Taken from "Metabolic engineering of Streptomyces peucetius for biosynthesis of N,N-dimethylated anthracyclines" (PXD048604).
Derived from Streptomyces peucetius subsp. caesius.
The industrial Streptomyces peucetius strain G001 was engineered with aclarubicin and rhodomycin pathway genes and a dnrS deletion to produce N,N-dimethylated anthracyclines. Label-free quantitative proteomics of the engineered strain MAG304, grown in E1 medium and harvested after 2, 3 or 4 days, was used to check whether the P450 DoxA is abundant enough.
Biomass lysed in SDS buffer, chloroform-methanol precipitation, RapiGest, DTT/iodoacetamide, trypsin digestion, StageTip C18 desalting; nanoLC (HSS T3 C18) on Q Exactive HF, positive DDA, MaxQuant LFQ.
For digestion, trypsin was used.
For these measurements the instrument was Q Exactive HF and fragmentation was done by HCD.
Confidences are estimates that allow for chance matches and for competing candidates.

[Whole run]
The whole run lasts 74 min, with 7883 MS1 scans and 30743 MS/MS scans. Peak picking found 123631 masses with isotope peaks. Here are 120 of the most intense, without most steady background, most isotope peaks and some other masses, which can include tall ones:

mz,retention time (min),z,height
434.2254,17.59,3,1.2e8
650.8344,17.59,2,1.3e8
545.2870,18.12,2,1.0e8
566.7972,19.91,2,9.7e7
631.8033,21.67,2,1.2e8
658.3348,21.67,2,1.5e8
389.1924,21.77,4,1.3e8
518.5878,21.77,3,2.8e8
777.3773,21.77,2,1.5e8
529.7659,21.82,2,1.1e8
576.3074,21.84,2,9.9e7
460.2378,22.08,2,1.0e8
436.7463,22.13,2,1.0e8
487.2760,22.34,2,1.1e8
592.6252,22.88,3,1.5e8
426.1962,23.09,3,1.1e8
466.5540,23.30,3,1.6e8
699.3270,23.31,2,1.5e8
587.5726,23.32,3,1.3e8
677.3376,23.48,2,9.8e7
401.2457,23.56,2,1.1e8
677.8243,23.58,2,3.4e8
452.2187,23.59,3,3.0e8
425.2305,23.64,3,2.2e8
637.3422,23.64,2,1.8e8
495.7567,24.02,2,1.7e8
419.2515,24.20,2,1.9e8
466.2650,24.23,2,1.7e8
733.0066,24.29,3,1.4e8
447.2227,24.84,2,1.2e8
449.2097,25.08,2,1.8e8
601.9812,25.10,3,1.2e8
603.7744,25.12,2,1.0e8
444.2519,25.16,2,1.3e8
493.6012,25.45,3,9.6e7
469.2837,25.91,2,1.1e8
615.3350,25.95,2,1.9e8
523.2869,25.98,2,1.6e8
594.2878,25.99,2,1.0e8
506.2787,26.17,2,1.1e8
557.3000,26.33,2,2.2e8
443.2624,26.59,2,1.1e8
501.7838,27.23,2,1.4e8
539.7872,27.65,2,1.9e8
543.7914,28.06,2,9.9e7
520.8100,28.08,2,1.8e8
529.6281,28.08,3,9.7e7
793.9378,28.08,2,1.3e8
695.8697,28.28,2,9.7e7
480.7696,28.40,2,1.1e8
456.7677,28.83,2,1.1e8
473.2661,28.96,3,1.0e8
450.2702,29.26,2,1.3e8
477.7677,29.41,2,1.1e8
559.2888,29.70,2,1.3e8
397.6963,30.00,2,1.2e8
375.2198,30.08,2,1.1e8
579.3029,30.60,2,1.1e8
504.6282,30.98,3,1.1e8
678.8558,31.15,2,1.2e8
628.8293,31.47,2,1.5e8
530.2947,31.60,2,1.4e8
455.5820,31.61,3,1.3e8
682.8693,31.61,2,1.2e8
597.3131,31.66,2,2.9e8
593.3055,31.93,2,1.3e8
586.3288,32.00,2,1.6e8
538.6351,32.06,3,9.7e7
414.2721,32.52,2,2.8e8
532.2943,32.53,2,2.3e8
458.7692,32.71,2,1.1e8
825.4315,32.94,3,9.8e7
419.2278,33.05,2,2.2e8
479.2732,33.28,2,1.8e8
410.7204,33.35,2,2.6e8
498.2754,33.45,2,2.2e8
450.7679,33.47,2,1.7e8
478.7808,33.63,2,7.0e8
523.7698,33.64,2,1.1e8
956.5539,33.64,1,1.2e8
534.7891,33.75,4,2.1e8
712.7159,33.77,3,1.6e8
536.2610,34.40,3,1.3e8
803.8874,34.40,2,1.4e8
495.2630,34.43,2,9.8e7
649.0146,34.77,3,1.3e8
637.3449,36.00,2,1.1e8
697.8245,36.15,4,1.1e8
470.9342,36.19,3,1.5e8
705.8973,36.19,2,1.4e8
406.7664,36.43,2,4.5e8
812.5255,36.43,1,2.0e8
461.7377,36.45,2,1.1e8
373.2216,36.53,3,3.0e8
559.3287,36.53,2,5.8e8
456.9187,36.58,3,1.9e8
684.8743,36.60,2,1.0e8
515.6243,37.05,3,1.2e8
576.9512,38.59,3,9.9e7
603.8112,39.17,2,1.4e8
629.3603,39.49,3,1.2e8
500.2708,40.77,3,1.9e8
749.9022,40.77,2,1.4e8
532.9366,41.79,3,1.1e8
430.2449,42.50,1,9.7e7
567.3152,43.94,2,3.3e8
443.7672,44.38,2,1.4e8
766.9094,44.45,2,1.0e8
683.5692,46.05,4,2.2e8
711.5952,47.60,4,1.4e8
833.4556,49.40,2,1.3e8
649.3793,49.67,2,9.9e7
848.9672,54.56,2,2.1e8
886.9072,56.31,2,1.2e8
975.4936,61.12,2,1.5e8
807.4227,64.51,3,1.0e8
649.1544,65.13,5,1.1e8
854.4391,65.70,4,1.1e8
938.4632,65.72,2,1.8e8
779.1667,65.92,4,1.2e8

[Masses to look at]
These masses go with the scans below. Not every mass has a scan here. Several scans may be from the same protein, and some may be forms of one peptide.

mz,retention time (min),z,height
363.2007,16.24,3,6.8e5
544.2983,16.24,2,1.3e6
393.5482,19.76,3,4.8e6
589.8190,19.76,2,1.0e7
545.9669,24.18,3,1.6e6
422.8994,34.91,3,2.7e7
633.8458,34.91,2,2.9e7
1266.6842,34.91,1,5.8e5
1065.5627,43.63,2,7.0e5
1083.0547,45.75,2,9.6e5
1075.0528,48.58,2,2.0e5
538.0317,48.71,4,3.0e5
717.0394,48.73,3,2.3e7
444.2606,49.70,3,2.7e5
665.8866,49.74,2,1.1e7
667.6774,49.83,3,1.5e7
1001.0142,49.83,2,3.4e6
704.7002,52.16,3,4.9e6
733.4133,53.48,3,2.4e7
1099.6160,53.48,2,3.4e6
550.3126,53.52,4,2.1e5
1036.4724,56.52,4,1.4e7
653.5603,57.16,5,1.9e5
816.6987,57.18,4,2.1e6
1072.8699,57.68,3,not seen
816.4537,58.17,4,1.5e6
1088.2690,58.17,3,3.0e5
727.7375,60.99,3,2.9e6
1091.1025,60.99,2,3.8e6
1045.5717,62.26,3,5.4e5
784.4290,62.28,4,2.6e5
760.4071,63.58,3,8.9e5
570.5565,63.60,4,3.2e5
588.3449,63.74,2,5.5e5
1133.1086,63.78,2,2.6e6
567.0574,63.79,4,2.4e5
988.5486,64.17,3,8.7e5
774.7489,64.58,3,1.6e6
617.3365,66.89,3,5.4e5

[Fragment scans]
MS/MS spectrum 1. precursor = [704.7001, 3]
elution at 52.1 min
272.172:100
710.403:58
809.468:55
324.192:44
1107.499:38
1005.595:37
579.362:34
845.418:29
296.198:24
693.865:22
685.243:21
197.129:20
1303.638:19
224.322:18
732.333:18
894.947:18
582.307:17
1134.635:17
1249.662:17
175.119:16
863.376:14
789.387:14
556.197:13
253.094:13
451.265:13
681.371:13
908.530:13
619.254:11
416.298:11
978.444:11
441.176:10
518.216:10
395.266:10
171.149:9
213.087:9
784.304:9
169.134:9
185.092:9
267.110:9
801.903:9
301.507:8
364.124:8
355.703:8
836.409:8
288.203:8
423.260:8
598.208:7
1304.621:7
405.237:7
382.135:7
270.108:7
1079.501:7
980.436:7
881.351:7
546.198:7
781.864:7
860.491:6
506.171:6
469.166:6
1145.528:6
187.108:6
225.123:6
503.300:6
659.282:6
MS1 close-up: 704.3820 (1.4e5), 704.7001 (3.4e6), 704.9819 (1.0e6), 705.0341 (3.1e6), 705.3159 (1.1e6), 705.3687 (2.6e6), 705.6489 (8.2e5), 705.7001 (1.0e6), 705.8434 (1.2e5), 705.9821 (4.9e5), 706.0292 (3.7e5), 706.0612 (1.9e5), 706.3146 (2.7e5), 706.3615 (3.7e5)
Peak annotations:
- y5, 710.403
- y6, 809.468
- b3, 324.192
- b10, 1107.499
- y8, 1005.595
- y4, 579.362
- y14++, 845.418
- a3, 296.198
- y11++, 693.865
- a2, 197.129
- y15++, 894.947
- y9, 1134.635
- y10, 1249.662
- int(HD), 253.094
- y7, 908.530
- y3, 416.298
- b9, 978.444
- int(SSEH), 441.176
- a4, 395.266
- int(EH), 267.110
- y13++, 801.903
- int(EHD-H2O), 364.124
- y5++, 355.703
- y14-H2O++, 836.409
- b4, 423.260
- y6++, 405.237
- int(EHD), 382.135
- a10, 1079.501
- int(SEHD), 469.166
- int(VS), 187.108
- b2, 225.123
- y8++, 503.300
Peptide: (pyro)-QLVVSSEHDEPVVMYLRK
Estimated confidence: confident
From: DNA-directed RNA polymerase subunit alpha (rpoA, A0ABY6IA33)

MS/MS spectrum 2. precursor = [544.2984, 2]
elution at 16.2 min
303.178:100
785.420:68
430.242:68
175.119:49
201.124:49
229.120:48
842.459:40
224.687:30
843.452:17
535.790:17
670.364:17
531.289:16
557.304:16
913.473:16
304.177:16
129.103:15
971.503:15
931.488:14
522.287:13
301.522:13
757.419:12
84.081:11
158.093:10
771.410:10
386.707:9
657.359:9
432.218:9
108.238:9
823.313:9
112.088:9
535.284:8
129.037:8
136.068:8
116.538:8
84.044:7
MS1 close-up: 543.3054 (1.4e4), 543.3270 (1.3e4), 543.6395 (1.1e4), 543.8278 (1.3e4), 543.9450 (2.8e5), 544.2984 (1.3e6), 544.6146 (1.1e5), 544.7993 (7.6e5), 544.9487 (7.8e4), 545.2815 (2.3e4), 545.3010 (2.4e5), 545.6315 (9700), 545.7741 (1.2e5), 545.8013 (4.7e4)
Peak annotations:
- y2, 303.178
- b7, 785.420
- y7++, 430.242
- y1, 175.119
- a2, 201.124
- b2, 229.120
- y7-NH3, 842.459
- precursor-NH3++, 535.790
- y5-NH3, 670.364
- y4, 531.289
- b5, 557.304
- b8, 913.473
- y8-NH3, 971.503
- a7, 757.419
- y1-NH3, 158.093
- y6-NH3, 771.410
- y3, 432.218
- immonium R-NH3, 112.088
- precursor-H2O++, 535.284
- immonium E-H2O, 84.044
Peptide: VEATRVEQR
Estimated confidence: confident
From: DNA-directed RNA polymerase subunit alpha (rpoA, A0ABY6IA33)

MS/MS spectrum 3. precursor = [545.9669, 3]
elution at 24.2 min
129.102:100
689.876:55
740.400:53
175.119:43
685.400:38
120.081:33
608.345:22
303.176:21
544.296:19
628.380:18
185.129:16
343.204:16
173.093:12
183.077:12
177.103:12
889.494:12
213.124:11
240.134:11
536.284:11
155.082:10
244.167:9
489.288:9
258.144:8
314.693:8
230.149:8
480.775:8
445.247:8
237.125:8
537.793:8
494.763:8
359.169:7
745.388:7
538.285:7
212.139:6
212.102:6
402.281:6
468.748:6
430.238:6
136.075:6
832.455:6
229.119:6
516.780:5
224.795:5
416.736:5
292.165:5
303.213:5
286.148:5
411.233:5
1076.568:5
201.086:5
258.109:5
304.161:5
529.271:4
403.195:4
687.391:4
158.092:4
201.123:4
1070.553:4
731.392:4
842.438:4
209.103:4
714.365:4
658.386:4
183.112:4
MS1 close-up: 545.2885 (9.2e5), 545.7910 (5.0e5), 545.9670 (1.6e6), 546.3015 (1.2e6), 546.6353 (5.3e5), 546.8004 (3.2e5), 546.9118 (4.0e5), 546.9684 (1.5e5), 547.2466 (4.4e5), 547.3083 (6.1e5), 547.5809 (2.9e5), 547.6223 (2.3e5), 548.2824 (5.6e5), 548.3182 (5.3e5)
Against scan 2, the neutral mass is about 548.30 Da heavier. The peaks in common include that scan's y1, y2 and y7++.
Peak annotations:
- a1, 129.102
- y11++, 689.876
- y12++, 740.400
- y1, 175.119
- y10++, 608.345
- y2, 303.176
- y9++, 544.296
- int(AT), 173.093
- int(EA-H2O), 183.077
- b2-H2O, 240.134
- int(AT-H2O), 155.082
- b2, 258.144
- a2, 230.149
- y8++, 494.763
- y7++, 430.238
- immonium Y, 136.075
- int(VE), 229.119
- int(YK), 292.165
- y2-NH3, 286.148
- int(EA), 201.086
- int(EQ), 258.109
- b3-H2O, 403.195
- y5, 687.391
- y1-NH3, 158.092
- int(VE-CO), 201.123
- y9-NH3, 1070.553
- b12++, 731.392
Peptide: (cam)-VTYKVEATRVEQR
Estimated confidence: leaning
From: DNA-directed RNA polymerase subunit alpha (rpoA, A0ABY6IA33), if the peptide is right

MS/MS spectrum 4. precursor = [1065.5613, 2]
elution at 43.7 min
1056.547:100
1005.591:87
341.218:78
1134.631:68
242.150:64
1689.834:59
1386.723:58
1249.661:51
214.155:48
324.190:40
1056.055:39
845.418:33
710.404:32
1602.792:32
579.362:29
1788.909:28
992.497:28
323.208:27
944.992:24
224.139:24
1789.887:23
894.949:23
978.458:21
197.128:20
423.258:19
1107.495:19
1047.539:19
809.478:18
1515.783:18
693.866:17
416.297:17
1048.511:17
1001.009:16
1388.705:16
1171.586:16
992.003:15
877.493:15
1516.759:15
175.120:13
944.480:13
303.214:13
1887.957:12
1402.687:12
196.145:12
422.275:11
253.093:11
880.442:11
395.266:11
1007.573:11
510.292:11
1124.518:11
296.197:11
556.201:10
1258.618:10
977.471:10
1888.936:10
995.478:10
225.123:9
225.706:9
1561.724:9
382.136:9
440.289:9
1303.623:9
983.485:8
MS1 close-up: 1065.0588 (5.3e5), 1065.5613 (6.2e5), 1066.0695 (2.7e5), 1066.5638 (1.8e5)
Peak annotations:
- precursor-NH3++, 1056.547
- y8, 1005.591
- b3, 341.218
- y9, 1134.631
- b2, 242.150
- y14, 1689.834
- y11, 1386.723
- y10, 1249.661
- a2, 214.155
- b3-NH3, 324.190
- precursor-H2O++, 1056.055
- y14++, 845.418
- y5, 710.404
- y13, 1602.792
- y4, 579.362
- y15, 1788.909
- b17++ iso1, 992.497
- b3-H2O, 323.208
- b2-H2O, 224.139
- y15++, 894.949
- b9-NH3, 978.458
- int(PV), 197.128
- b4-NH3, 423.258
- b10-NH3, 1107.495
- y6, 809.478
- y12, 1515.783
- y11++, 693.866
- y3, 416.297
- b17++, 992.003
- y16++, 944.480
- y2, 303.214
- y16, 1887.957
- b13-NH3, 1402.687
- b4-H2O, 422.275
- int(HD), 253.093
- b8, 880.442
- b5-NH3, 510.292
- b10, 1124.518
- int(PVV), 296.197
- b9-H2O, 977.471
- b9, 995.478
- b2-NH3, 225.123
- int(EHD), 382.136
- b4, 440.289
- b12-NH3, 1303.623
- b17-NH3++, 983.485
Peptide: QLVVSSEHDEPVVMYLRK at M+1
Estimated confidence: confident
From: DNA-directed RNA polymerase subunit alpha (rpoA, A0ABY6IA33)

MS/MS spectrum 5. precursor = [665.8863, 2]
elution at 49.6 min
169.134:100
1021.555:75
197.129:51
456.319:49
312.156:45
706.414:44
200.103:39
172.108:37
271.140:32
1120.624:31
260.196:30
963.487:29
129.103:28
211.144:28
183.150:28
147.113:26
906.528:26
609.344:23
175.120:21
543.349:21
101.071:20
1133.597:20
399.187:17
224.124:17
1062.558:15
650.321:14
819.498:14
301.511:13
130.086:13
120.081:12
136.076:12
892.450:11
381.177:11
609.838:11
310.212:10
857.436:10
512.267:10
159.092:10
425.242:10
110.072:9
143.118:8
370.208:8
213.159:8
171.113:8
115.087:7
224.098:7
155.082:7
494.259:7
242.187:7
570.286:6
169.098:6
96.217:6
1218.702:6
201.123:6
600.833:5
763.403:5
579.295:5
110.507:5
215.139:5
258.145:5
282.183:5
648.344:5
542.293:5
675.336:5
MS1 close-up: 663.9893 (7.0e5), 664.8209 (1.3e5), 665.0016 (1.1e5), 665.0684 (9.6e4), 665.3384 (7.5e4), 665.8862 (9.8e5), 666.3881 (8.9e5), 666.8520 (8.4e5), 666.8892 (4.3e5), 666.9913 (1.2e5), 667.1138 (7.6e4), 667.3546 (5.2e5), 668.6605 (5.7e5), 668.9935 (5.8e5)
Peak annotations:
- int(PV-CO), 169.134
- y9, 1021.555
- int(PV), 197.129
- y4, 456.319
- int(PVD), 312.156
- y6, 706.414
- y10, 1120.624
- y2, 260.196
- y1-H2O, 129.103
- b2, 211.144
- a2, 183.150
- y1, 147.113
- y8, 906.528
- y11++, 609.344
- y5, 543.349
- int(PVDS), 399.187
- y7, 819.498
- y1-NH3, 130.086
- immonium Y, 136.076
- b3, 310.212
- b8-H2O, 857.436
- b5, 512.267
- b4, 425.242
- int(VL), 213.159
- b5-H2O, 494.259
- y2-H2O, 242.187
- int(SI), 201.123
- y11-NH3++, 600.833
- int(PVDSIY), 675.336
Peptide: IPVDSIYSPVLK
Estimated confidence: confident
From: DNA-directed RNA polymerase subunit alpha (rpoA, A0ABY6IA33)

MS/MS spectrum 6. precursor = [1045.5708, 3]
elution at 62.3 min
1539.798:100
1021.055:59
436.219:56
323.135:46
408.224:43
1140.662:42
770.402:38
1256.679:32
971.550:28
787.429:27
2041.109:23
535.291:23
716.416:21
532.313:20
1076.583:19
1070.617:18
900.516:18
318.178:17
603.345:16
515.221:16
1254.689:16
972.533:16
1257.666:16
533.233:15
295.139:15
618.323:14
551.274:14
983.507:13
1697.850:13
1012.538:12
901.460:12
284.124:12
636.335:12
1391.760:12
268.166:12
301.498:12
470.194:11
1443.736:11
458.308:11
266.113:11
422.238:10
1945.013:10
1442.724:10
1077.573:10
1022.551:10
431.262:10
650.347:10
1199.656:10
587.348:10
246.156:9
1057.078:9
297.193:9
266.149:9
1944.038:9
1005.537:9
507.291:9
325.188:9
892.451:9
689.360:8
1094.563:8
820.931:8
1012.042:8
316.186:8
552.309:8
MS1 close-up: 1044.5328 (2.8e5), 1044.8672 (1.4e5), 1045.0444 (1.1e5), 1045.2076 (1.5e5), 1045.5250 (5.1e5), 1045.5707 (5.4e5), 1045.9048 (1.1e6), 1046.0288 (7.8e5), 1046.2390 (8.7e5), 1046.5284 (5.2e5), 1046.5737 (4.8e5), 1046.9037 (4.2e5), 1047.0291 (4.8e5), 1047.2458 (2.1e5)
Peak annotations:
- y20++, 1021.055
- b5-NH3, 436.219
- b4-NH3, 323.135
- y11, 1140.662
- y20, 2041.109
- b6-NH3, 535.291
- y5, 532.313
- b12-H2O, 1076.583
- y3, 318.178
- y6, 603.345
- y12, 1254.689
- y19++, 972.533
- b26-H2O++, 1257.666
- y20-NH3++, 1012.538
- b7-NH3, 636.335
- y13, 1391.760
- int(PGL), 268.166
- b3-NH3, 266.113
- int(PPAGV), 422.238
- b12-NH3, 1077.573
- y4, 431.262
- int(APP), 266.149
- y19, 1944.038
- b11-H2O, 1005.537
- int(GPGL), 325.188
- b10-H2O, 892.451
- b12, 1094.563
- y20-H2O++, 1012.042
- b6, 552.309
Peptide: QGPGLVTAADIAPPAGVEVHNPDLVLATLNGK
Estimated confidence: fairly confident
From: DNA-directed RNA polymerase subunit alpha (rpoA, A0ABY6IA33)

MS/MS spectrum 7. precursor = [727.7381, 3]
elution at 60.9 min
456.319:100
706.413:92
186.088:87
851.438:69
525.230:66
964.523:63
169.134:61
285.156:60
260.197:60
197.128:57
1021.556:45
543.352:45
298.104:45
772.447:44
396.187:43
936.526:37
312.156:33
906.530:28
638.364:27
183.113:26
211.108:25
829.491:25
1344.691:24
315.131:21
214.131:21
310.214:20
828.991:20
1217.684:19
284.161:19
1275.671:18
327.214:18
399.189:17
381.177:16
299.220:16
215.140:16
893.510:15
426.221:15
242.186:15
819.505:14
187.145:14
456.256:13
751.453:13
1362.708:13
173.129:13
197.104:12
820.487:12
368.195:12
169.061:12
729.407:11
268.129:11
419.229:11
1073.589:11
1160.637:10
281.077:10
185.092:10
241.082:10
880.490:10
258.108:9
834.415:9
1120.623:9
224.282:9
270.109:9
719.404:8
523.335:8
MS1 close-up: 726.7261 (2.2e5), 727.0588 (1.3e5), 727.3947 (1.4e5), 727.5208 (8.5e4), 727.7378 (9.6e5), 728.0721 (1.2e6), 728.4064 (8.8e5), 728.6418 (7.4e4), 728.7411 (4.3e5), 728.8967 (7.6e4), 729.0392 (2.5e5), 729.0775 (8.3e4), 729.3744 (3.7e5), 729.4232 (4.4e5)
Relative to scan 5, this peptide measures about 850.43 Da heavier. Shared peaks include that scan's y2, y4, y5, y6, y7, y8, y9 and y10. Moved by the same mass: that scan's b3 to 1160.637 (b11 here), b4 to 1275.671 (b12 here), b5 to 1362.708 (b13 here).
Peak annotations:
- y4, 456.319
- y6, 706.413
- int(GQ), 186.088
- b8, 851.438
- b5, 525.230
- b9, 964.523
- int(PV-CO), 169.134
- int(VGQ), 285.156
- y2, 260.197
- int(PV), 197.128
- y9, 1021.556
- y5, 543.352
- y14++, 772.447
- b4, 396.187
- a9, 936.526
- int(PVD), 312.156
- y8, 906.530
- a2, 183.113
- b2, 211.108
- y15++ iso1, 829.491
- b13-H2O, 1344.691
- int(GQE), 315.131
- int(GR), 214.131
- int(IPV), 310.214
- y15++, 828.991
- y11, 1217.684
- int(SPV), 284.161
- b12, 1275.671
- int(IGR), 327.214
- int(PVDS), 399.189
- y16++, 893.510
- b8++, 426.221
- y2-H2O, 242.186
- y7, 819.505
- int(EIGR), 456.256
- b13, 1362.708
- a4, 368.195
- b3, 268.129
- b11, 1160.637
- int(SP), 185.092
- int(QE), 258.108
- b8-NH3, 834.415
- y10, 1120.623
Peptide: (pyro)-QVGQEIGRIPVDSIYSPVLK
Estimated confidence: confident
From: DNA-directed RNA polymerase subunit alpha (rpoA, A0ABY6IA33)

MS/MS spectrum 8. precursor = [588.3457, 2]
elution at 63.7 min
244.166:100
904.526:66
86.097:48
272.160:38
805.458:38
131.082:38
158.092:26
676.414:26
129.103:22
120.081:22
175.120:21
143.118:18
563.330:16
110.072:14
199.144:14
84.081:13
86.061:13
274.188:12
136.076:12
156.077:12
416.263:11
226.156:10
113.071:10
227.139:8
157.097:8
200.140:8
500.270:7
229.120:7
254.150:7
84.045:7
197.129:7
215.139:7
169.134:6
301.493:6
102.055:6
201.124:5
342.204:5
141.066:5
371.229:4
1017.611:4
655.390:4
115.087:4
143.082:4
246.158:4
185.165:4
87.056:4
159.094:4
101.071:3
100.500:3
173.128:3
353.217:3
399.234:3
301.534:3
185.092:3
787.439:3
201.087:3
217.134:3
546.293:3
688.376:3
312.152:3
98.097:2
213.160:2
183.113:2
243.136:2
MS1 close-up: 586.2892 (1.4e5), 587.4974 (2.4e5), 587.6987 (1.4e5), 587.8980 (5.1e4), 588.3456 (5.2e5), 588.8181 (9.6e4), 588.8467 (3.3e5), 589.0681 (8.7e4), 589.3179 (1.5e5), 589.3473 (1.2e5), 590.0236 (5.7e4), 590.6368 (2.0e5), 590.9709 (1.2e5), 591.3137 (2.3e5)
Peak annotations:
- a2, 244.166
- y8, 904.526
- immonium L/I, 86.097
- b2, 272.160
- y7, 805.458
- a1, 131.082
- y1-NH3, 158.092
- y6, 676.414
- immonium F, 120.081
- y1, 175.120
- y5, 563.330
- y4, 416.263
- b4, 500.270
- int(VE), 229.120
- b2-H2O, 254.150
- immonium E-H2O, 84.045
- int(EL-CO), 215.139
- immonium E, 102.055
- int(VE-CO), 201.124
- int(LVE), 342.204
- b3, 371.229
- y9, 1017.611
- y2, 246.158
- int(LV-CO), 185.165
- y1-NH3 iso1, 159.094
- b3-H2O, 353.217
- y4-NH3, 399.234
- int(LV), 213.160
- int(EL), 243.136
Peptide: (cam)-TLVELFGLAR
Estimated confidence: leaning
From: DNA-directed RNA polymerase subunit alpha (rpoA, A0ABY6IA33), if the peptide is right

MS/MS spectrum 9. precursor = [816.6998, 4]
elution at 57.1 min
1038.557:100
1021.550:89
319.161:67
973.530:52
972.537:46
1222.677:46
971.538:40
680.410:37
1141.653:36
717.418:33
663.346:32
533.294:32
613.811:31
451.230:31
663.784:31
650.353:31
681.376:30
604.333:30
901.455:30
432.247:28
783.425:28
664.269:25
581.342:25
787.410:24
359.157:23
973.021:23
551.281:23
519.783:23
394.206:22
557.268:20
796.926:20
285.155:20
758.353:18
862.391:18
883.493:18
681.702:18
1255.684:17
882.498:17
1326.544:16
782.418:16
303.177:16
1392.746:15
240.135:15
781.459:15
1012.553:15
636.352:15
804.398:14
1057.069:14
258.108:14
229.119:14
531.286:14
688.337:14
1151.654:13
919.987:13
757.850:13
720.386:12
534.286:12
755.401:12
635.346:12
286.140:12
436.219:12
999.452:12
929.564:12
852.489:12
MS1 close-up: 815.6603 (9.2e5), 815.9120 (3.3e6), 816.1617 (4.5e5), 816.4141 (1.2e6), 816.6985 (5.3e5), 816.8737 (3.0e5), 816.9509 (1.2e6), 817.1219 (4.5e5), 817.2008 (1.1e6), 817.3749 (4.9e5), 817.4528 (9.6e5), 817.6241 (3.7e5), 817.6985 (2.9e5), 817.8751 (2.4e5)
Peak annotations:
- b11, 1038.557
- y20++, 1021.550
- y3, 319.161
- y19++ iso1, 973.530
- b13, 1222.677
- b7, 680.410
- y11, 1141.653
- y7, 717.418
- y5, 533.294
- b5-NH3, 451.230
- y20+++, 681.376
- y6, 604.333
- y4, 432.247
- b6, 581.342
- int(TAAD), 359.157
- y19++, 973.021
- int(PPAGVE), 551.281
- b11++, 519.783
- b4-NH3, 394.206
- y12, 1255.684
- y13, 1392.746
- b2-NH3, 240.135
- b8, 781.459
- y20-H2O++, 1012.553
- y21++, 1057.069
- int(AAD), 258.108
- int(DI), 229.119
- b12, 1151.654
- int(GVE), 286.140
- y9, 929.564
- b9, 852.489
Peptide: KQGPGLVTAADIAPPAGVEVHNPDLVLATLN(deam)GK
Estimated confidence: fairly confident
From: DNA-directed RNA polymerase subunit alpha (rpoA, A0ABY6IA33)

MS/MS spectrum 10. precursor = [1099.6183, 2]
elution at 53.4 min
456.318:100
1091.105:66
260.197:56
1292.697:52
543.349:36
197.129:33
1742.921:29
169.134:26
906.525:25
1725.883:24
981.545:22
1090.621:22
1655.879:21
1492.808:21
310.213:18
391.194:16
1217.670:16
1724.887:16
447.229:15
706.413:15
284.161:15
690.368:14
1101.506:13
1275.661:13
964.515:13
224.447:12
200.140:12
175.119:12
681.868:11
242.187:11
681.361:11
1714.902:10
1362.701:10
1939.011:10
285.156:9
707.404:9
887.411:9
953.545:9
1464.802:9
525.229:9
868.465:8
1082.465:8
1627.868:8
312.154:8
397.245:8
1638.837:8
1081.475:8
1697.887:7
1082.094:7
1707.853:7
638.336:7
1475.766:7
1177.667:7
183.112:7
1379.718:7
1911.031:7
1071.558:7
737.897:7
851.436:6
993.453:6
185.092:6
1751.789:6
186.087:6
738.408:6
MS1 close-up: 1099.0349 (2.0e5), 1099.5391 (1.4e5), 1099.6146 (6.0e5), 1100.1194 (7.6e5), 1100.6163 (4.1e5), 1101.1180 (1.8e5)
Against scan 7, this peptide measures about 17.03 Da heavier. The peaks in common include that scan's y2, y4, y5, y6, y8 and y11. Moved by the same mass: that scan's b3 to 285.156, b8 to 868.465, b9 to 981.545, b11 to 1177.667, b12 to 1292.697.
Peak annotations:
- y4, 456.318
- precursor-NH3++, 1091.105
- y2, 260.197
- b12, 1292.697
- y5, 543.349
- int(PV), 197.129
- b16, 1742.921
- int(PV-CO), 169.134
- y8, 906.525
- b16-NH3, 1725.883
- b9, 981.545
- precursor-H2O++, 1090.621
- b15, 1655.879
- b14, 1492.808
- int(IPV), 310.213
- y11, 1217.670
- b16-H2O, 1724.887
- y6, 706.413
- int(SPV), 284.161
- b13++, 690.368
- b12-NH3, 1275.661
- b9-NH3, 964.515
- a2, 200.140
- b13-H2O++ iso1, 681.868
- y2-H2O, 242.187
- b13-H2O++, 681.361
- a16, 1714.902
- b13-NH3, 1362.701
- b18, 1939.011
- b3, 285.156
- b5-NH3, 525.229
- b8, 868.465
- int(PVD), 312.154
- int(SPVL), 397.245
- b15-NH3, 1638.837
- b12-NH3++, 638.336
- b14-NH3, 1475.766
- b11, 1177.667
- b13, 1379.718
- a18, 1911.031
- b14-H2O++, 737.897
- b8-NH3, 851.436
- int(SP), 185.092
- int(GQ), 186.087
Peptide: QVGQEIGRIPVDSIYSPVLK
Estimated confidence: confident
From: DNA-directed RNA polymerase subunit alpha (rpoA, A0ABY6IA33)

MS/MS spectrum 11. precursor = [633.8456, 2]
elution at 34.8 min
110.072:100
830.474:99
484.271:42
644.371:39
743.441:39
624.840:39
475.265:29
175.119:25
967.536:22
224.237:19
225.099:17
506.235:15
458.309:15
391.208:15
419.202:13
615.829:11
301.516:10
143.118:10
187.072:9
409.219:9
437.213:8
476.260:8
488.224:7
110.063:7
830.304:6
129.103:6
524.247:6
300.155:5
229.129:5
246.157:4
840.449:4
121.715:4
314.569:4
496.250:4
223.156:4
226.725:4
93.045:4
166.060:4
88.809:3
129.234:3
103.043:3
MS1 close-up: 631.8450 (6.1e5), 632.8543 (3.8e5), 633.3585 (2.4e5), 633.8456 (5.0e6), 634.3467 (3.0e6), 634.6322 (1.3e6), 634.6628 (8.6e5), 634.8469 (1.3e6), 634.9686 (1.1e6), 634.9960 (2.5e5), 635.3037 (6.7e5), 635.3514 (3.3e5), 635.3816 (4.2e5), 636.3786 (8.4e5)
Peak annotations:
- immonium H, 110.072
- y8, 830.474
- y9++, 484.271
- y6, 644.371
- y7, 743.441
- precursor-H2O++, 624.840
- y9-H2O++, 475.265
- y1, 175.119
- y9, 967.536
- int(HS), 225.099
- b5-H2O, 506.235
- y4, 458.309
- b4-H2O, 419.202
- b2, 187.072
- a4, 409.219
- b4, 437.213
- b5, 524.247
- b3, 300.155
- y2-NH3, 229.129
- y2, 246.157
- a5, 496.250
Peptide: EGIHSVGELVAR
Estimated confidence: confident
From: DNA-directed RNA polymerase subunit alpha (rpoA, A0ABY6IA33)

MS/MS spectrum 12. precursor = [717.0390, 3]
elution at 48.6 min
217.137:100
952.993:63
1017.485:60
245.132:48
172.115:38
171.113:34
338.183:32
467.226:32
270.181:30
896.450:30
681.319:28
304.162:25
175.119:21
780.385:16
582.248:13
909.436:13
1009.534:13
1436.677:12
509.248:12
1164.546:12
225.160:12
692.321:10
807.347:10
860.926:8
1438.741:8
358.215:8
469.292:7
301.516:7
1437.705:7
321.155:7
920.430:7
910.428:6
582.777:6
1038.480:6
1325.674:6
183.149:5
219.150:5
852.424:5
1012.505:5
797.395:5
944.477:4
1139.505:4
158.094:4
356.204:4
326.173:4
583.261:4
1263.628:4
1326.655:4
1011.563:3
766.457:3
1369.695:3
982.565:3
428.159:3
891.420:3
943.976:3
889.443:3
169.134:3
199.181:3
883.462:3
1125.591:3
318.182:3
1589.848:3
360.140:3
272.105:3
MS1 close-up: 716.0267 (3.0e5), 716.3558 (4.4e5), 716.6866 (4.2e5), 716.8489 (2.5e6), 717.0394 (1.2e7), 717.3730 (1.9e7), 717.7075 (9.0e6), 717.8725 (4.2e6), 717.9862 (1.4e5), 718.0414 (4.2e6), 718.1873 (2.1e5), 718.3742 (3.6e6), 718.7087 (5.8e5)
Peak annotations:
- a2, 217.137
- y16++, 952.993
- b2, 245.132
- y2, 338.183
- y3, 467.226
- y15++, 896.450
- y5, 681.319
- y1, 175.119
- y6, 780.385
- y4, 582.248
- y7, 909.436
- y17++, 1009.534
- y12, 1436.677
- y14++, 860.926
- b3, 358.215
- int(IAQR), 469.292
- y2-NH3, 321.155
- y8, 1038.480
- y14-NH3++, 852.424
- y16-NH3++, 944.477
- y9, 1139.505
- y1-NH3, 158.094
- int(AQR), 356.204
- b12, 1369.695
- y7-H2O, 891.420
- y16-H2O++, 943.976
- int(TEE), 360.140
Peptide: MLIAQRPSLTEEVVDEYR
Estimated confidence: confident
From: DNA-directed RNA polymerase subunit alpha (rpoA, A0ABY6IA33)

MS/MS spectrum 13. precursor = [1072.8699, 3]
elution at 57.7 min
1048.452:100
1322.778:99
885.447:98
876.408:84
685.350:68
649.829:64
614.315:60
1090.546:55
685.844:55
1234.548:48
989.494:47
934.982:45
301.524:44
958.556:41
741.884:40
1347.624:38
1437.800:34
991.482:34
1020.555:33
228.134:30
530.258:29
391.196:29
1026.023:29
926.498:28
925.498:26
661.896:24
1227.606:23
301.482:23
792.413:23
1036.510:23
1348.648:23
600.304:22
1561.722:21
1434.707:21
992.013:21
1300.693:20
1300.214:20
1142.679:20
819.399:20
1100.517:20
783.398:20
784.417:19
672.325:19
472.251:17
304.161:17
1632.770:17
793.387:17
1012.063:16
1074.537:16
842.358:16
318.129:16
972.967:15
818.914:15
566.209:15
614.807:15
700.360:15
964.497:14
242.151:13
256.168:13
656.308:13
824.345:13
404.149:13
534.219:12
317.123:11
Peak annotations:
- y10, 1048.452
- b17++, 885.447
- y8, 876.408
- b13++, 685.350
- b12++, 649.829
- b11++, 614.315
- b10, 1090.546
- y12, 1234.548
- b18++, 934.982
- b14++, 741.884
- y13, 1347.624
- y4, 530.258
- b20-H2O++, 1026.023
- b11, 1227.606
- b15++, 792.413
- y15, 1561.722
- y7, 819.399
- b15-H2O++, 783.398
- b6, 672.325
- y2, 304.161
- y16, 1632.770
- b16-H2O++, 818.914
Peptide: ASIREDLYAAHAALTADVLSVGN(deam)GTSTPEER at M+1
Estimated confidence: fairly confident

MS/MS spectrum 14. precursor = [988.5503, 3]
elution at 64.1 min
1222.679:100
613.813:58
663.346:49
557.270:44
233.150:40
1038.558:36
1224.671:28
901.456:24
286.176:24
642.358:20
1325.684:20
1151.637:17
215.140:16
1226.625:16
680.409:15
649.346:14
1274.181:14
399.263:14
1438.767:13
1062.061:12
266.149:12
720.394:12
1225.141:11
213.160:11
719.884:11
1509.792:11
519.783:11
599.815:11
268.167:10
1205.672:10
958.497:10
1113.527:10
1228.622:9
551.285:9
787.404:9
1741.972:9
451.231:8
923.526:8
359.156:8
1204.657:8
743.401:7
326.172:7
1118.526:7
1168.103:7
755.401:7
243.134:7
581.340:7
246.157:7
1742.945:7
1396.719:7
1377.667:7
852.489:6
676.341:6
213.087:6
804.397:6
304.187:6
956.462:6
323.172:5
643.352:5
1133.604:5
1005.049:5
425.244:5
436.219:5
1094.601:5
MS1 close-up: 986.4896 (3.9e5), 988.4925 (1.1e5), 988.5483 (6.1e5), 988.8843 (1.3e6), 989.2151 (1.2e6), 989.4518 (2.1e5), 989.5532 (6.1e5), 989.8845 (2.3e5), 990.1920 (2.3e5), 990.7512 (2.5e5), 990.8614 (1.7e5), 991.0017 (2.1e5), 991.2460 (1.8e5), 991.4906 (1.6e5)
Relative to scan 9, the neutral mass is about 300.14 Da lighter. Recurring here: that scan's b6, b7, b9, b11, b11++, b12 and b13. Shifted by that mass: that scan's y5 to 233.150 (y2 here), y6 to 304.187 (y3 here).
Peak annotations:
- b13, 1222.679
- y2, 233.150
- b11, 1038.558
- y3-H2O, 286.176
- b12, 1151.637
- y2-H2O, 215.140
- b7, 680.409
- b26++, 1274.181
- y4-H2O, 399.263
- b22++, 1062.061
- int(APP), 266.149
- int(LV), 213.160
- b11++, 519.783
- int(PGL), 268.167
- int(PPAGVE), 551.285
- b5-NH3, 451.231
- b10, 923.526
- int(TAAD), 359.156
- b13-H2O, 1204.657
- int(PDL), 326.172
- b24++, 1168.103
- b6, 581.340
- b9, 852.489
- int(PD), 213.087
- y3, 304.187
- int(PPAG), 323.172
- y23-H2O++, 1133.604
- b21++, 1005.049
Peptide: KQGPGLVTAADIAPPAGVEVHNPDLVLATL
Estimated confidence: fairly confident
From: DNA-directed RNA polymerase subunit alpha (rpoA, A0ABY6IA33)

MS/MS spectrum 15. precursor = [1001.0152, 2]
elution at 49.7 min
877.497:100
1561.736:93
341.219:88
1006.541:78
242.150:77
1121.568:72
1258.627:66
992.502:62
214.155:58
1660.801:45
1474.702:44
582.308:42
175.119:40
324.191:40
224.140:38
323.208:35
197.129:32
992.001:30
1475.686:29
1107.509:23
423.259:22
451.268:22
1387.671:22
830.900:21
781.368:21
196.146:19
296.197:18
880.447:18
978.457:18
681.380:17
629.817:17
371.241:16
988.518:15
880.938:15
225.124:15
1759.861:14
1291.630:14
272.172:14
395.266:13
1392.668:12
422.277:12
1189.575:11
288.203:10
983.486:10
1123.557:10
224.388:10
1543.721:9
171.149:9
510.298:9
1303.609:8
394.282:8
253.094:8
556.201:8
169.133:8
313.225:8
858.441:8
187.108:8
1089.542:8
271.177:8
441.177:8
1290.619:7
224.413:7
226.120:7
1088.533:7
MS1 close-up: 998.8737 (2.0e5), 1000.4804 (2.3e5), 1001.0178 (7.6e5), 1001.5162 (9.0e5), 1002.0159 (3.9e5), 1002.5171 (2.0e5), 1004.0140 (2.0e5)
Peak annotations:
- y7, 877.497
- y13, 1561.736
- b3, 341.219
- y8, 1006.541
- b2, 242.150
- y9, 1121.568
- y10, 1258.627
- precursor-NH3++, 992.502
- a2, 214.155
- y14, 1660.801
- y12, 1474.702
- y4, 582.308
- y1, 175.119
- b3-NH3, 324.191
- b2-H2O, 224.140
- b3-H2O, 323.208
- int(PV), 197.129
- precursor-H2O++, 992.001
- b4-NH3, 423.259
- y3, 451.268
- y11, 1387.671
- y14++, 830.900
- y13++, 781.368
- int(PVV), 296.197
- b8, 880.447
- b9-NH3, 978.457
- y5, 681.380
- y10++, 629.817
- b2-NH3, 225.124
- y15, 1759.861
- b4-H2O, 422.277
- y2, 288.203
- y13-H2O, 1543.721
- b5-NH3, 510.298
- b12-NH3, 1303.609
- int(HD), 253.094
- int(PV-CO), 169.133
- a3, 313.225
- int(VS), 187.108
- y2-NH3, 271.177
- int(SSEH), 441.177
Peptide: QLVVSSEHDEPVVMYLR
Estimated confidence: confident
From: DNA-directed RNA polymerase subunit alpha (rpoA, A0ABY6IA33)

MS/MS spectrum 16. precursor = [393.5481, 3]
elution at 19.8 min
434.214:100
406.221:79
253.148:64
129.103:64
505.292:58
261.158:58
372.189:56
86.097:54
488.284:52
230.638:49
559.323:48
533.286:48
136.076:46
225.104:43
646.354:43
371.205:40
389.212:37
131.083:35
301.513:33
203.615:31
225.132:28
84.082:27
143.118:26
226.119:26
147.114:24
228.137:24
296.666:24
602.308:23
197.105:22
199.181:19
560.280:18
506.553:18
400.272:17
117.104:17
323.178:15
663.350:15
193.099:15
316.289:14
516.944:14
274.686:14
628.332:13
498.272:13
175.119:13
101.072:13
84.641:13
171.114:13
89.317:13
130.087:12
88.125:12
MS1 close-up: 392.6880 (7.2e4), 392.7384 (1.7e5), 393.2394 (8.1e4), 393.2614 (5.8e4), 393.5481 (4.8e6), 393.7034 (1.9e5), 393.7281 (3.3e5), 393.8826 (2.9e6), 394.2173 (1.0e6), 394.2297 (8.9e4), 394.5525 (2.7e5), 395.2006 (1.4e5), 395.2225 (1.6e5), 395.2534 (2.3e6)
Peak annotations:
- b4, 434.214
- a4, 406.221
- y1-H2O, 129.103
- a5, 505.292
- y2, 261.158
- y3-NH3, 372.189
- y4, 488.284
- y5, 559.323
- b5, 533.286
- immonium Y, 136.076
- y6, 646.354
- y3-H2O, 371.205
- y3, 389.212
- y2++, 131.083
- immonium K-NH3, 84.082
- y1, 147.114
- b6-H2O, 602.308
- b2-NH3, 197.105
- y6-H2O, 628.332
- immonium Q, 101.072
- y1-NH3, 130.087
Peptide: GRGYVSAVQNK
Estimated confidence: confident
From: DNA-directed RNA polymerase subunit alpha (rpoA, A0ABY6IA33)

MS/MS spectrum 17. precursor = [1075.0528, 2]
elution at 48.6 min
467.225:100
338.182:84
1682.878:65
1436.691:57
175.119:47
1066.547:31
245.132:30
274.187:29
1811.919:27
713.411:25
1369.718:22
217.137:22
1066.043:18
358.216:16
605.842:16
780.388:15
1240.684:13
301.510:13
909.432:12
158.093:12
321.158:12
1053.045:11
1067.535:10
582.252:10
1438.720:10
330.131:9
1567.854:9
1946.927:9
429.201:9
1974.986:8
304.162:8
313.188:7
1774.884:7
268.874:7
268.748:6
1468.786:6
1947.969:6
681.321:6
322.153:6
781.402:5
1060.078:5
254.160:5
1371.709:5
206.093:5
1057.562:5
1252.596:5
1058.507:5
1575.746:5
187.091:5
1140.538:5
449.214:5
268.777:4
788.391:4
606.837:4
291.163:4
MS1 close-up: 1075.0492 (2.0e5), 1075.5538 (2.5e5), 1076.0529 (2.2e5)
The same neutral mass as scan 12, in a different charge state and at about the same time. The peaks in common include that scan's y1, y2, y3, y4, y5, y6, y7 and y12.
Peak annotations:
- y3, 467.225
- y2, 338.182
- b15, 1682.878
- y12, 1436.691
- y1, 175.119
- precursor-NH3++, 1066.547
- b2, 245.132
- b16, 1811.919
- b6, 713.411
- b12, 1369.718
- a2, 217.137
- precursor-H2O++, 1066.043
- b3, 358.216
- y6, 780.388
- y7, 909.432
- y1-NH3, 158.093
- y2-NH3, 321.158
- y4, 582.252
- b14, 1567.854
- b17, 1974.986
- int(IAQ), 313.188
- b13, 1468.786
- y5, 681.321
- int(RP), 254.160
- y10, 1252.596
- y3-H2O, 449.214
- y13-NH3++, 788.391
Peptide: MLIAQRPSLTEEVVDEYR
Estimated confidence: confident
From: DNA-directed RNA polymerase subunit alpha (rpoA, A0ABY6IA33)

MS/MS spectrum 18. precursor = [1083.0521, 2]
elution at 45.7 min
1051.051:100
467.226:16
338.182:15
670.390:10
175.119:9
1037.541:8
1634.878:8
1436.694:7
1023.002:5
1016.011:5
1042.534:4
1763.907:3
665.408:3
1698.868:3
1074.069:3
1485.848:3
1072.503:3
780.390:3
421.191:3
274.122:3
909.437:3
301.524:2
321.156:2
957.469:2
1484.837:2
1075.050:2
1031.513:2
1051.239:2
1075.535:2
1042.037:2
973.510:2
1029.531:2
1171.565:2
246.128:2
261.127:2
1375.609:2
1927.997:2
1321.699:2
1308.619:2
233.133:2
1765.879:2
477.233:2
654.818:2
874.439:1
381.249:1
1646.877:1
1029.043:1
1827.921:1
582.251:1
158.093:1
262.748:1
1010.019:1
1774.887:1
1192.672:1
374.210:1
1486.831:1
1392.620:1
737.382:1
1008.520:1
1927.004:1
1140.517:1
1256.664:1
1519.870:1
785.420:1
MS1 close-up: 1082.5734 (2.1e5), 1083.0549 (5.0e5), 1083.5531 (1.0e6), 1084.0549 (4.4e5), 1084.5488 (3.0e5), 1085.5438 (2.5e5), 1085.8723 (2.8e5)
Relative to scan 12, this peptide measures about 15.99 Da heavier. The peaks in common include scan 12's y1, y2, y3, y4, y6, y7 and y12. Moved by the same mass: scan 12's b2 to 261.127, b3 to 374.210.
Peak annotations:
- precursor-CH4SO++, 1051.051
- y3, 467.226
- y2, 338.182
- y1, 175.119
- b15-CH4SO, 1634.878
- y12, 1436.694
- b6-CH4SO, 665.408
- b15, 1698.868
- y6, 780.390
- y7, 909.437
- y2-NH3, 321.156
- b2, 261.127
- a2, 233.133
- b4-CH4SO, 381.249
- b16, 1827.921
- y4, 582.251
- y1-NH3, 158.093
- b11-CH4SO, 1192.672
- b3, 374.210
- b11, 1256.664
Peptide: M(ox)LIAQRPSLTEEVVDEYR
Estimated confidence: confident
From: DNA-directed RNA polymerase subunit alpha (rpoA, A0ABY6IA33)

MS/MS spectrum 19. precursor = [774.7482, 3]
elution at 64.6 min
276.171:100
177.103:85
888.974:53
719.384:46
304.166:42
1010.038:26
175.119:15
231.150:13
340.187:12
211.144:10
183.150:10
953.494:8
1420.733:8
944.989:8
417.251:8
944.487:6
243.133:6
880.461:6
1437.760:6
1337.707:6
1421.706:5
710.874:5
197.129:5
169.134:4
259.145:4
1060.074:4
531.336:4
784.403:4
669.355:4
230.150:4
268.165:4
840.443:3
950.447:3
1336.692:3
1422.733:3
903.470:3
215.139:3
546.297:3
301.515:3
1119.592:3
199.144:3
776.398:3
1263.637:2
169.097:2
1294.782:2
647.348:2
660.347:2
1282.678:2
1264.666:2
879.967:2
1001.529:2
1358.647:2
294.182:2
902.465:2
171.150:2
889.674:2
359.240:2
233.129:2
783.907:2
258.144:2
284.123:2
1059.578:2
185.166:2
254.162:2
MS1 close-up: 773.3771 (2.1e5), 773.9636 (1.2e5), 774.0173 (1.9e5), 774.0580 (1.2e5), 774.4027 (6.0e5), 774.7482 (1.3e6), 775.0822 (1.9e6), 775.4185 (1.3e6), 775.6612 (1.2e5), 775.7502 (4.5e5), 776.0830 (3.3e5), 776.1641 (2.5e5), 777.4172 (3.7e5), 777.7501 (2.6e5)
Peak annotations:
- a2, 276.171
- a1, 177.103
- y16++, 888.974
- y13++, 719.384
- b2, 304.166
- y18++, 1010.038
- y1, 175.119
- int(IEP), 340.187
- int(PL), 211.144
- int(PL-CO), 183.150
- y17++, 953.494
- y13-NH3, 1420.733
- y17-NH3++, 944.989
- b3, 417.251
- y17-H2O++, 944.487
- int(IE), 243.133
- y16-NH3++, 880.461
- y13, 1437.760
- y13-NH3++, 710.874
- int(TL-H2O), 197.129
- y19++ iso1, 1060.074
- y4, 531.336
- y15++, 840.443
- int(TL), 215.139
- b4, 546.297
- y10-NH3, 1119.592
- y16-H2O++, 879.967
- y18-NH3++, 1001.529
- y14++, 783.907
- int(EPG), 284.123
- y19++, 1059.578
Peptide: (cam)-FVIEPLEPGFGYTLGNSLRR
Estimated confidence: doubtful
From: DNA-directed RNA polymerase subunit alpha (rpoA, A0ABY6IA33), if the peptide is right

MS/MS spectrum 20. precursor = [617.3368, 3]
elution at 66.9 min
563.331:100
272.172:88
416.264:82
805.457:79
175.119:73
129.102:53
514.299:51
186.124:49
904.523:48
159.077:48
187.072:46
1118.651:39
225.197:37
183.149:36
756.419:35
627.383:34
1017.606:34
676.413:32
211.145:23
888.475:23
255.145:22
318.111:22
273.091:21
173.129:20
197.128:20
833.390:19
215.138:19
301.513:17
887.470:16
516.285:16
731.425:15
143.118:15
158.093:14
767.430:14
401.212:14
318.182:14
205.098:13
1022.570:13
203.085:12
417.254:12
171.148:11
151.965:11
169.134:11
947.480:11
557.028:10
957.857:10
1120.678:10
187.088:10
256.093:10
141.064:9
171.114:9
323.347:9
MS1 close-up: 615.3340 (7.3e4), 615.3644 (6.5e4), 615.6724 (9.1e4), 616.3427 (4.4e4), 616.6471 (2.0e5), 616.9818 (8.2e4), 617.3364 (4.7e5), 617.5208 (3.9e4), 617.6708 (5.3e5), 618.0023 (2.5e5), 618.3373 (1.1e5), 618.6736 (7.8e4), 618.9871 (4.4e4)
Peak annotations:
- y5, 563.331
- y4, 416.264
- y7, 805.457
- y1, 175.119
- int(GK), 186.124
- y8, 904.523
- a2, 159.077
- b2, 187.072
- y10, 1118.651
- y9, 1017.606
- y6, 676.413
- b3, 318.111
- int(TL-H2O), 197.128
- b9, 833.390
- int(TL), 215.138
- y14++, 731.425
- int(GL-CO), 143.118
- y1-NH3, 158.093
- int(LFG), 318.182
- int(FG), 205.098
- int(AM), 203.085
- int(GL), 171.114
Peptide: DAMASAGKTLVELFGLAR
Estimated confidence: confident
From: DNA-directed RNA polymerase subunit alpha (rpoA, A0ABY6IA33)

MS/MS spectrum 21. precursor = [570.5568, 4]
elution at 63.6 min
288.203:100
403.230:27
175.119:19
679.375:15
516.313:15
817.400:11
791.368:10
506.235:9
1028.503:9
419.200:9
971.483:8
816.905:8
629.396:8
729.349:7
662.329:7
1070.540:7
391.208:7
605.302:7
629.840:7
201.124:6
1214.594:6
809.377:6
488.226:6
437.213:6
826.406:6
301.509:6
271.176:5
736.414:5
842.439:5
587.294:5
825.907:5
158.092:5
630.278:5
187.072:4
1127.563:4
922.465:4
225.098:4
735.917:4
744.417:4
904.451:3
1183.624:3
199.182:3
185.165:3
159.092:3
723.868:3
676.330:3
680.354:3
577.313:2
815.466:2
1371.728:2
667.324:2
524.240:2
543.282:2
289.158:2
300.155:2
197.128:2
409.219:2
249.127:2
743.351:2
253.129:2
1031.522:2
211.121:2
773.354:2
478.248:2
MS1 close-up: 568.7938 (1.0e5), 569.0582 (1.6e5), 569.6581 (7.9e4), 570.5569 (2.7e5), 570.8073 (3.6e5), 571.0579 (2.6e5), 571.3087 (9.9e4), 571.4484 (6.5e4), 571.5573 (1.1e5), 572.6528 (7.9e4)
Relative to scan 11, this peptide measures about 1012.52 Da heavier. Recurring here: scan 11's b2, b3, b4, b5 and y1.
Peak annotations:
- y2, 288.203
- y3, 403.230
- y1, 175.119
- y12++, 679.375
- y4, 516.313
- b16-NH3++, 817.400
- b8-H2O, 791.368
- b5-H2O, 506.235
- b4-H2O, 419.200
- b16-H2O++, 816.905
- y5, 629.396
- b7-H2O, 662.329
- b6-H2O, 605.302
- y11++, 629.840
- b8, 809.377
- b4, 437.213
- b16++ iso1, 826.406
- y2-NH3, 271.176
- y13++ iso1, 736.414
- b16++, 825.907
- y1-NH3, 158.092
- b2, 187.072
- b9, 922.465
- int(HS), 225.098
- y13++, 735.917
- y6, 744.417
- b9-H2O, 904.451
- b14-H2O++, 723.868
- y7, 815.466
- b5, 524.240
- b3, 300.155
- a4, 409.219
Peptide: EGIHSVGELVARSEADLLDIR
Estimated confidence: confident
From: DNA-directed RNA polymerase subunit alpha (rpoA, A0ABY6IA33)

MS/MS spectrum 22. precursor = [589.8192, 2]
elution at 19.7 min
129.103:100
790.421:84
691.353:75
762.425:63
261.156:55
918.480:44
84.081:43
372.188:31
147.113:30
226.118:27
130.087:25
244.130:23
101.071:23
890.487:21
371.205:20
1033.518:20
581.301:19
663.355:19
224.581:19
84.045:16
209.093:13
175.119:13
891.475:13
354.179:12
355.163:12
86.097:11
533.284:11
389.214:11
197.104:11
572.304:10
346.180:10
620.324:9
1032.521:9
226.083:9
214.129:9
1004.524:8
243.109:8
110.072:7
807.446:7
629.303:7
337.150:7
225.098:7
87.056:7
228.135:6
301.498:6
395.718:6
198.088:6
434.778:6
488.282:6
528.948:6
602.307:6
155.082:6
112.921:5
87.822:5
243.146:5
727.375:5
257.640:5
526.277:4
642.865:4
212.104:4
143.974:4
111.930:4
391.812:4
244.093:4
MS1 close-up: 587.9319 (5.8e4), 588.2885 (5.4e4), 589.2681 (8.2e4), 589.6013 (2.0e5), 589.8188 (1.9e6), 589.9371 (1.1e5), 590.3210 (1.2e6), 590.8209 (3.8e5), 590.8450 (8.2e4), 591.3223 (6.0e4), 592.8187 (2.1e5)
Same neutral mass as scan 16, at another charge and at about the same time. The peaks in common include scan 16's b5, y1, y2, y3 and y4.
Peak annotations:
- y1-H2O, 129.103
- b8, 790.421
- b7, 691.353
- a8, 762.425
- y2, 261.156
- b9, 918.480
- immonium K-NH3, 84.081
- y3-NH3, 372.188
- y1, 147.113
- y1-NH3, 130.087
- y2-NH3, 244.130
- immonium Q, 101.071
- a9, 890.487
- y3-H2O, 371.205
- precursor-NH3++, 581.301
- a7, 663.355
- immonium Q-NH3, 84.045
- b5, 533.284
- y3, 389.214
- b2-NH3, 197.104
- b7++, 346.180
- b10, 1032.521
- b2, 214.129
- a10, 1004.524
- int(QN), 243.109
- immonium N, 87.056
- int(VQ), 228.135
- b8++, 395.718
- y4, 488.282
- b6-H2O, 602.307
- y2-H2O, 243.146
Peptide: GRGYVSAVQNK
Estimated confidence: confident
From: DNA-directed RNA polymerase subunit alpha (rpoA, A0ABY6IA33)

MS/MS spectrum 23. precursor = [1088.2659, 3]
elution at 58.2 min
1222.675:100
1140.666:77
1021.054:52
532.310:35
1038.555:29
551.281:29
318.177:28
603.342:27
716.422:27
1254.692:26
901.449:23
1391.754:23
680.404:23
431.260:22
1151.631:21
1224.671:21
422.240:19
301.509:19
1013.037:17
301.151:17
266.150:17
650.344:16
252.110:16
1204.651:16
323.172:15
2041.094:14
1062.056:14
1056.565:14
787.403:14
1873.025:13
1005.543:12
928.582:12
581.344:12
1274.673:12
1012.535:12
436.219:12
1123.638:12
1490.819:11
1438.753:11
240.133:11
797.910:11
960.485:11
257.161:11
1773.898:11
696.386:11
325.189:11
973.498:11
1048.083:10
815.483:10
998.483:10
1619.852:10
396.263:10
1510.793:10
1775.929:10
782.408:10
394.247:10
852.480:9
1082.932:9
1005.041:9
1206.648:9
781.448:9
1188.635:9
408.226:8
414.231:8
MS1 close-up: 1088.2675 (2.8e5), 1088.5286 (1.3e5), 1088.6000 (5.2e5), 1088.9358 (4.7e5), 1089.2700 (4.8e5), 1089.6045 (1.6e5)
Against scan 9, this peptide measures about 0.99 Da lighter. The peaks in common include that scan's b6, b7, b8, b9, b11, b12 and b13. Moved by the same mass: scan 9's y4 to 431.260, y5 to 532.310, y6 to 603.342, y7 to 716.422, y9 to 928.582.
Peak annotations:
- b13, 1222.675
- y11, 1140.666
- y20++, 1021.054
- y5, 532.310
- b11, 1038.555
- int(PPAGVE), 551.281
- y3, 318.177
- y6, 603.342
- y7, 716.422
- y12, 1254.692
- y13, 1391.754
- b7, 680.404
- y4, 431.260
- b12, 1151.631
- b25++, 1224.671
- int(PPAGV), 422.240
- y20-NH3++ iso1, 1013.037
- y3-NH3, 301.151
- int(APP), 266.150
- b13-H2O, 1204.651
- y20, 2041.094
- b22++, 1062.056
- y21++, 1056.565
- b21++ iso1, 1005.543
- y9, 928.582
- b6, 581.344
- y20-NH3++, 1012.535
- y11-NH3, 1123.638
- y14, 1490.819
- b2-NH3, 240.133
- b2, 257.161
- y13++, 696.386
- y21-NH3++, 1048.083
- y8, 815.483
- y15, 1619.852
- y17, 1775.929
- b9, 852.480
- b21++, 1005.041
- b8, 781.448
- y4-NH3, 414.231
Peptide: KQGPGLVTAADIAPPAGVEVHNPDLVLATLNGK
Estimated confidence: confident
From: DNA-directed RNA polymerase subunit alpha (rpoA, A0ABY6IA33)

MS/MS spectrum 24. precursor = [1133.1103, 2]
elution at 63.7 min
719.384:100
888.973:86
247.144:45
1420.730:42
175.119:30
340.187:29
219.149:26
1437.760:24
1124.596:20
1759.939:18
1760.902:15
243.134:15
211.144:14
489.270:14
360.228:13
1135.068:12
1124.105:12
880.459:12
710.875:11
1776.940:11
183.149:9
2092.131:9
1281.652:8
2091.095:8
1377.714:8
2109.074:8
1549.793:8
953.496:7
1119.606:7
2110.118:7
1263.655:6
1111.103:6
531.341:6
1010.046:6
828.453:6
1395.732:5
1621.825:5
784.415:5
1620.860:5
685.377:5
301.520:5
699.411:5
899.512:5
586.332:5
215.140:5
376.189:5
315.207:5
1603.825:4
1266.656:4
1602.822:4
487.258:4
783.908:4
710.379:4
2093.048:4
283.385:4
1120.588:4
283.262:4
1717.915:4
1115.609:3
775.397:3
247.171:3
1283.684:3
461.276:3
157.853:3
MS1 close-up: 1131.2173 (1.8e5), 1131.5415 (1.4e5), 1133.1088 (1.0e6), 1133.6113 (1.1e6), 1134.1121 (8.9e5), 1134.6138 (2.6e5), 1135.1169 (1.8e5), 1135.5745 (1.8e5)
Peak annotations:
- y13++, 719.384
- y16++, 888.973
- b2, 247.144
- y13-NH3, 1420.730
- y1, 175.119
- int(IEP), 340.187
- a2, 219.149
- y13, 1437.760
- precursor-NH3++, 1124.596
- int(IE), 243.134
- int(PL), 211.144
- b4, 489.270
- b3, 360.228
- precursor-H2O++, 1124.105
- y16-NH3++, 880.459
- y13-NH3++, 710.875
- y16, 1776.940
- int(PL-CO), 183.149
- b19, 2091.095
- y14-NH3, 1549.793
- y17++, 953.496
- y4, 531.341
- y18++, 1010.046
- b7, 828.453
- y14++ iso1, 784.415
- y6-NH3, 685.377
- b6, 699.411
- y8-NH3, 899.512
- int(TL), 215.140
- b15-H2O iso1, 1603.825
- y11-NH3, 1266.656
- b15-H2O, 1602.822
- y14++, 783.908
- y13-H2O++, 710.379
- y14-NH3++, 775.397
- y11, 1283.684
- a4, 461.276
Peptide: FVIEPLEPGFGYTLGNSLRR
Estimated confidence: confident
From: DNA-directed RNA polymerase subunit alpha (rpoA, A0ABY6IA33)

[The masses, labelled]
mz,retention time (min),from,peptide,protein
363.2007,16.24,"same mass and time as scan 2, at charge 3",VEATRVEQR,rpoA
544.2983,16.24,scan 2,VEATRVEQR,rpoA
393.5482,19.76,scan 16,GRGYVSAVQNK,rpoA
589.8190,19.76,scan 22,GRGYVSAVQNK,rpoA
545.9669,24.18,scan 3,(cam)-VTYKVEATRVEQR (uncertain),"rpoA, if the peptide is right"
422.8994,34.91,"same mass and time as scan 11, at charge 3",EGIHSVGELVAR,rpoA
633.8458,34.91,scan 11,EGIHSVGELVAR,rpoA
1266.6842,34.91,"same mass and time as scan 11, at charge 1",EGIHSVGELVAR,rpoA
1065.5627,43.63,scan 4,QLVVSSEHDEPVVMYLRK at M+1,rpoA
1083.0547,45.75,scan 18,M(ox)LIAQRPSLTEEVVDEYR,rpoA
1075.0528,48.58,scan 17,MLIAQRPSLTEEVVDEYR,rpoA
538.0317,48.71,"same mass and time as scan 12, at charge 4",MLIAQRPSLTEEVVDEYR,rpoA
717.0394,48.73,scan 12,MLIAQRPSLTEEVVDEYR,rpoA
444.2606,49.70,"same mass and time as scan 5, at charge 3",IPVDSIYSPVLK,rpoA
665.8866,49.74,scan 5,IPVDSIYSPVLK,rpoA
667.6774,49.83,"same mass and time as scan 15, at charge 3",QLVVSSEHDEPVVMYLR,rpoA
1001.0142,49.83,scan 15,QLVVSSEHDEPVVMYLR,rpoA
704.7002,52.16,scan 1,(pyro)-QLVVSSEHDEPVVMYLRK,rpoA
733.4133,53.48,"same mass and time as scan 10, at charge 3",QVGQEIGRIPVDSIYSPVLK,rpoA
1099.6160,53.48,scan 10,QVGQEIGRIPVDSIYSPVLK,rpoA
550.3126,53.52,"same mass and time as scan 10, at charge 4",QVGQEIGRIPVDSIYSPVLK,rpoA
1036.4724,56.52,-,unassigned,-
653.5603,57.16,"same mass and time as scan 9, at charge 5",KQGPGLVTAADIAPPAGVEVHNPDLVLATLN(deam)GK,rpoA
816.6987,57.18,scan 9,KQGPGLVTAADIAPPAGVEVHNPDLVLATLN(deam)GK,rpoA
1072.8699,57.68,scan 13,ASIREDLYAAHAALTADVLSVGN(deam)GTSTPEER at M+1,-
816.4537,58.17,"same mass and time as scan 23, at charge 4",KQGPGLVTAADIAPPAGVEVHNPDLVLATLNGK,rpoA
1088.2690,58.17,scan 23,KQGPGLVTAADIAPPAGVEVHNPDLVLATLNGK,rpoA
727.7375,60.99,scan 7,(pyro)-QVGQEIGRIPVDSIYSPVLK,rpoA
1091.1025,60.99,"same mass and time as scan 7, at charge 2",(pyro)-QVGQEIGRIPVDSIYSPVLK,rpoA
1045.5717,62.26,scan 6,QGPGLVTAADIAPPAGVEVHNPDLVLATLNGK,rpoA
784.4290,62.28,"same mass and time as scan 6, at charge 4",QGPGLVTAADIAPPAGVEVHNPDLVLATLNGK,rpoA
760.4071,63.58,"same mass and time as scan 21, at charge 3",EGIHSVGELVARSEADLLDIR,rpoA
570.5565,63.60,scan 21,EGIHSVGELVARSEADLLDIR,rpoA
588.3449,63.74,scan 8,(cam)-TLVELFGLAR (uncertain),"rpoA, if the peptide is right"
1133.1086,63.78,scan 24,FVIEPLEPGFGYTLGNSLRR,rpoA
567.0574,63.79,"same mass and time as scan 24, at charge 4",FVIEPLEPGFGYTLGNSLRR,rpoA
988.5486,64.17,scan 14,KQGPGLVTAADIAPPAGVEVHNPDLVLATL,rpoA
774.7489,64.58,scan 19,(cam)-FVIEPLEPGFGYTLGNSLRR (only a guess),"rpoA, if the peptide is right"
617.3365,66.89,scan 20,DAMASAGKTLVELFGLAR,rpoA

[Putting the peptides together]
- Scans 1, 2, 4, 5, 6, 7, 9, 10, 11, 12, 14, 15, 16, 17, 18, 20, 21, 22, 23 and 24: 14 peptides of DNA-directed RNA polymerase subunit alpha (rpoA, A0ABY6IA33). These scans cover residues 1-18, 21-40, 82-131, 143-173, 178-186, 206-223 and 267-287 of its 340 residues. Scans 3, 8 and 19 may belong here too.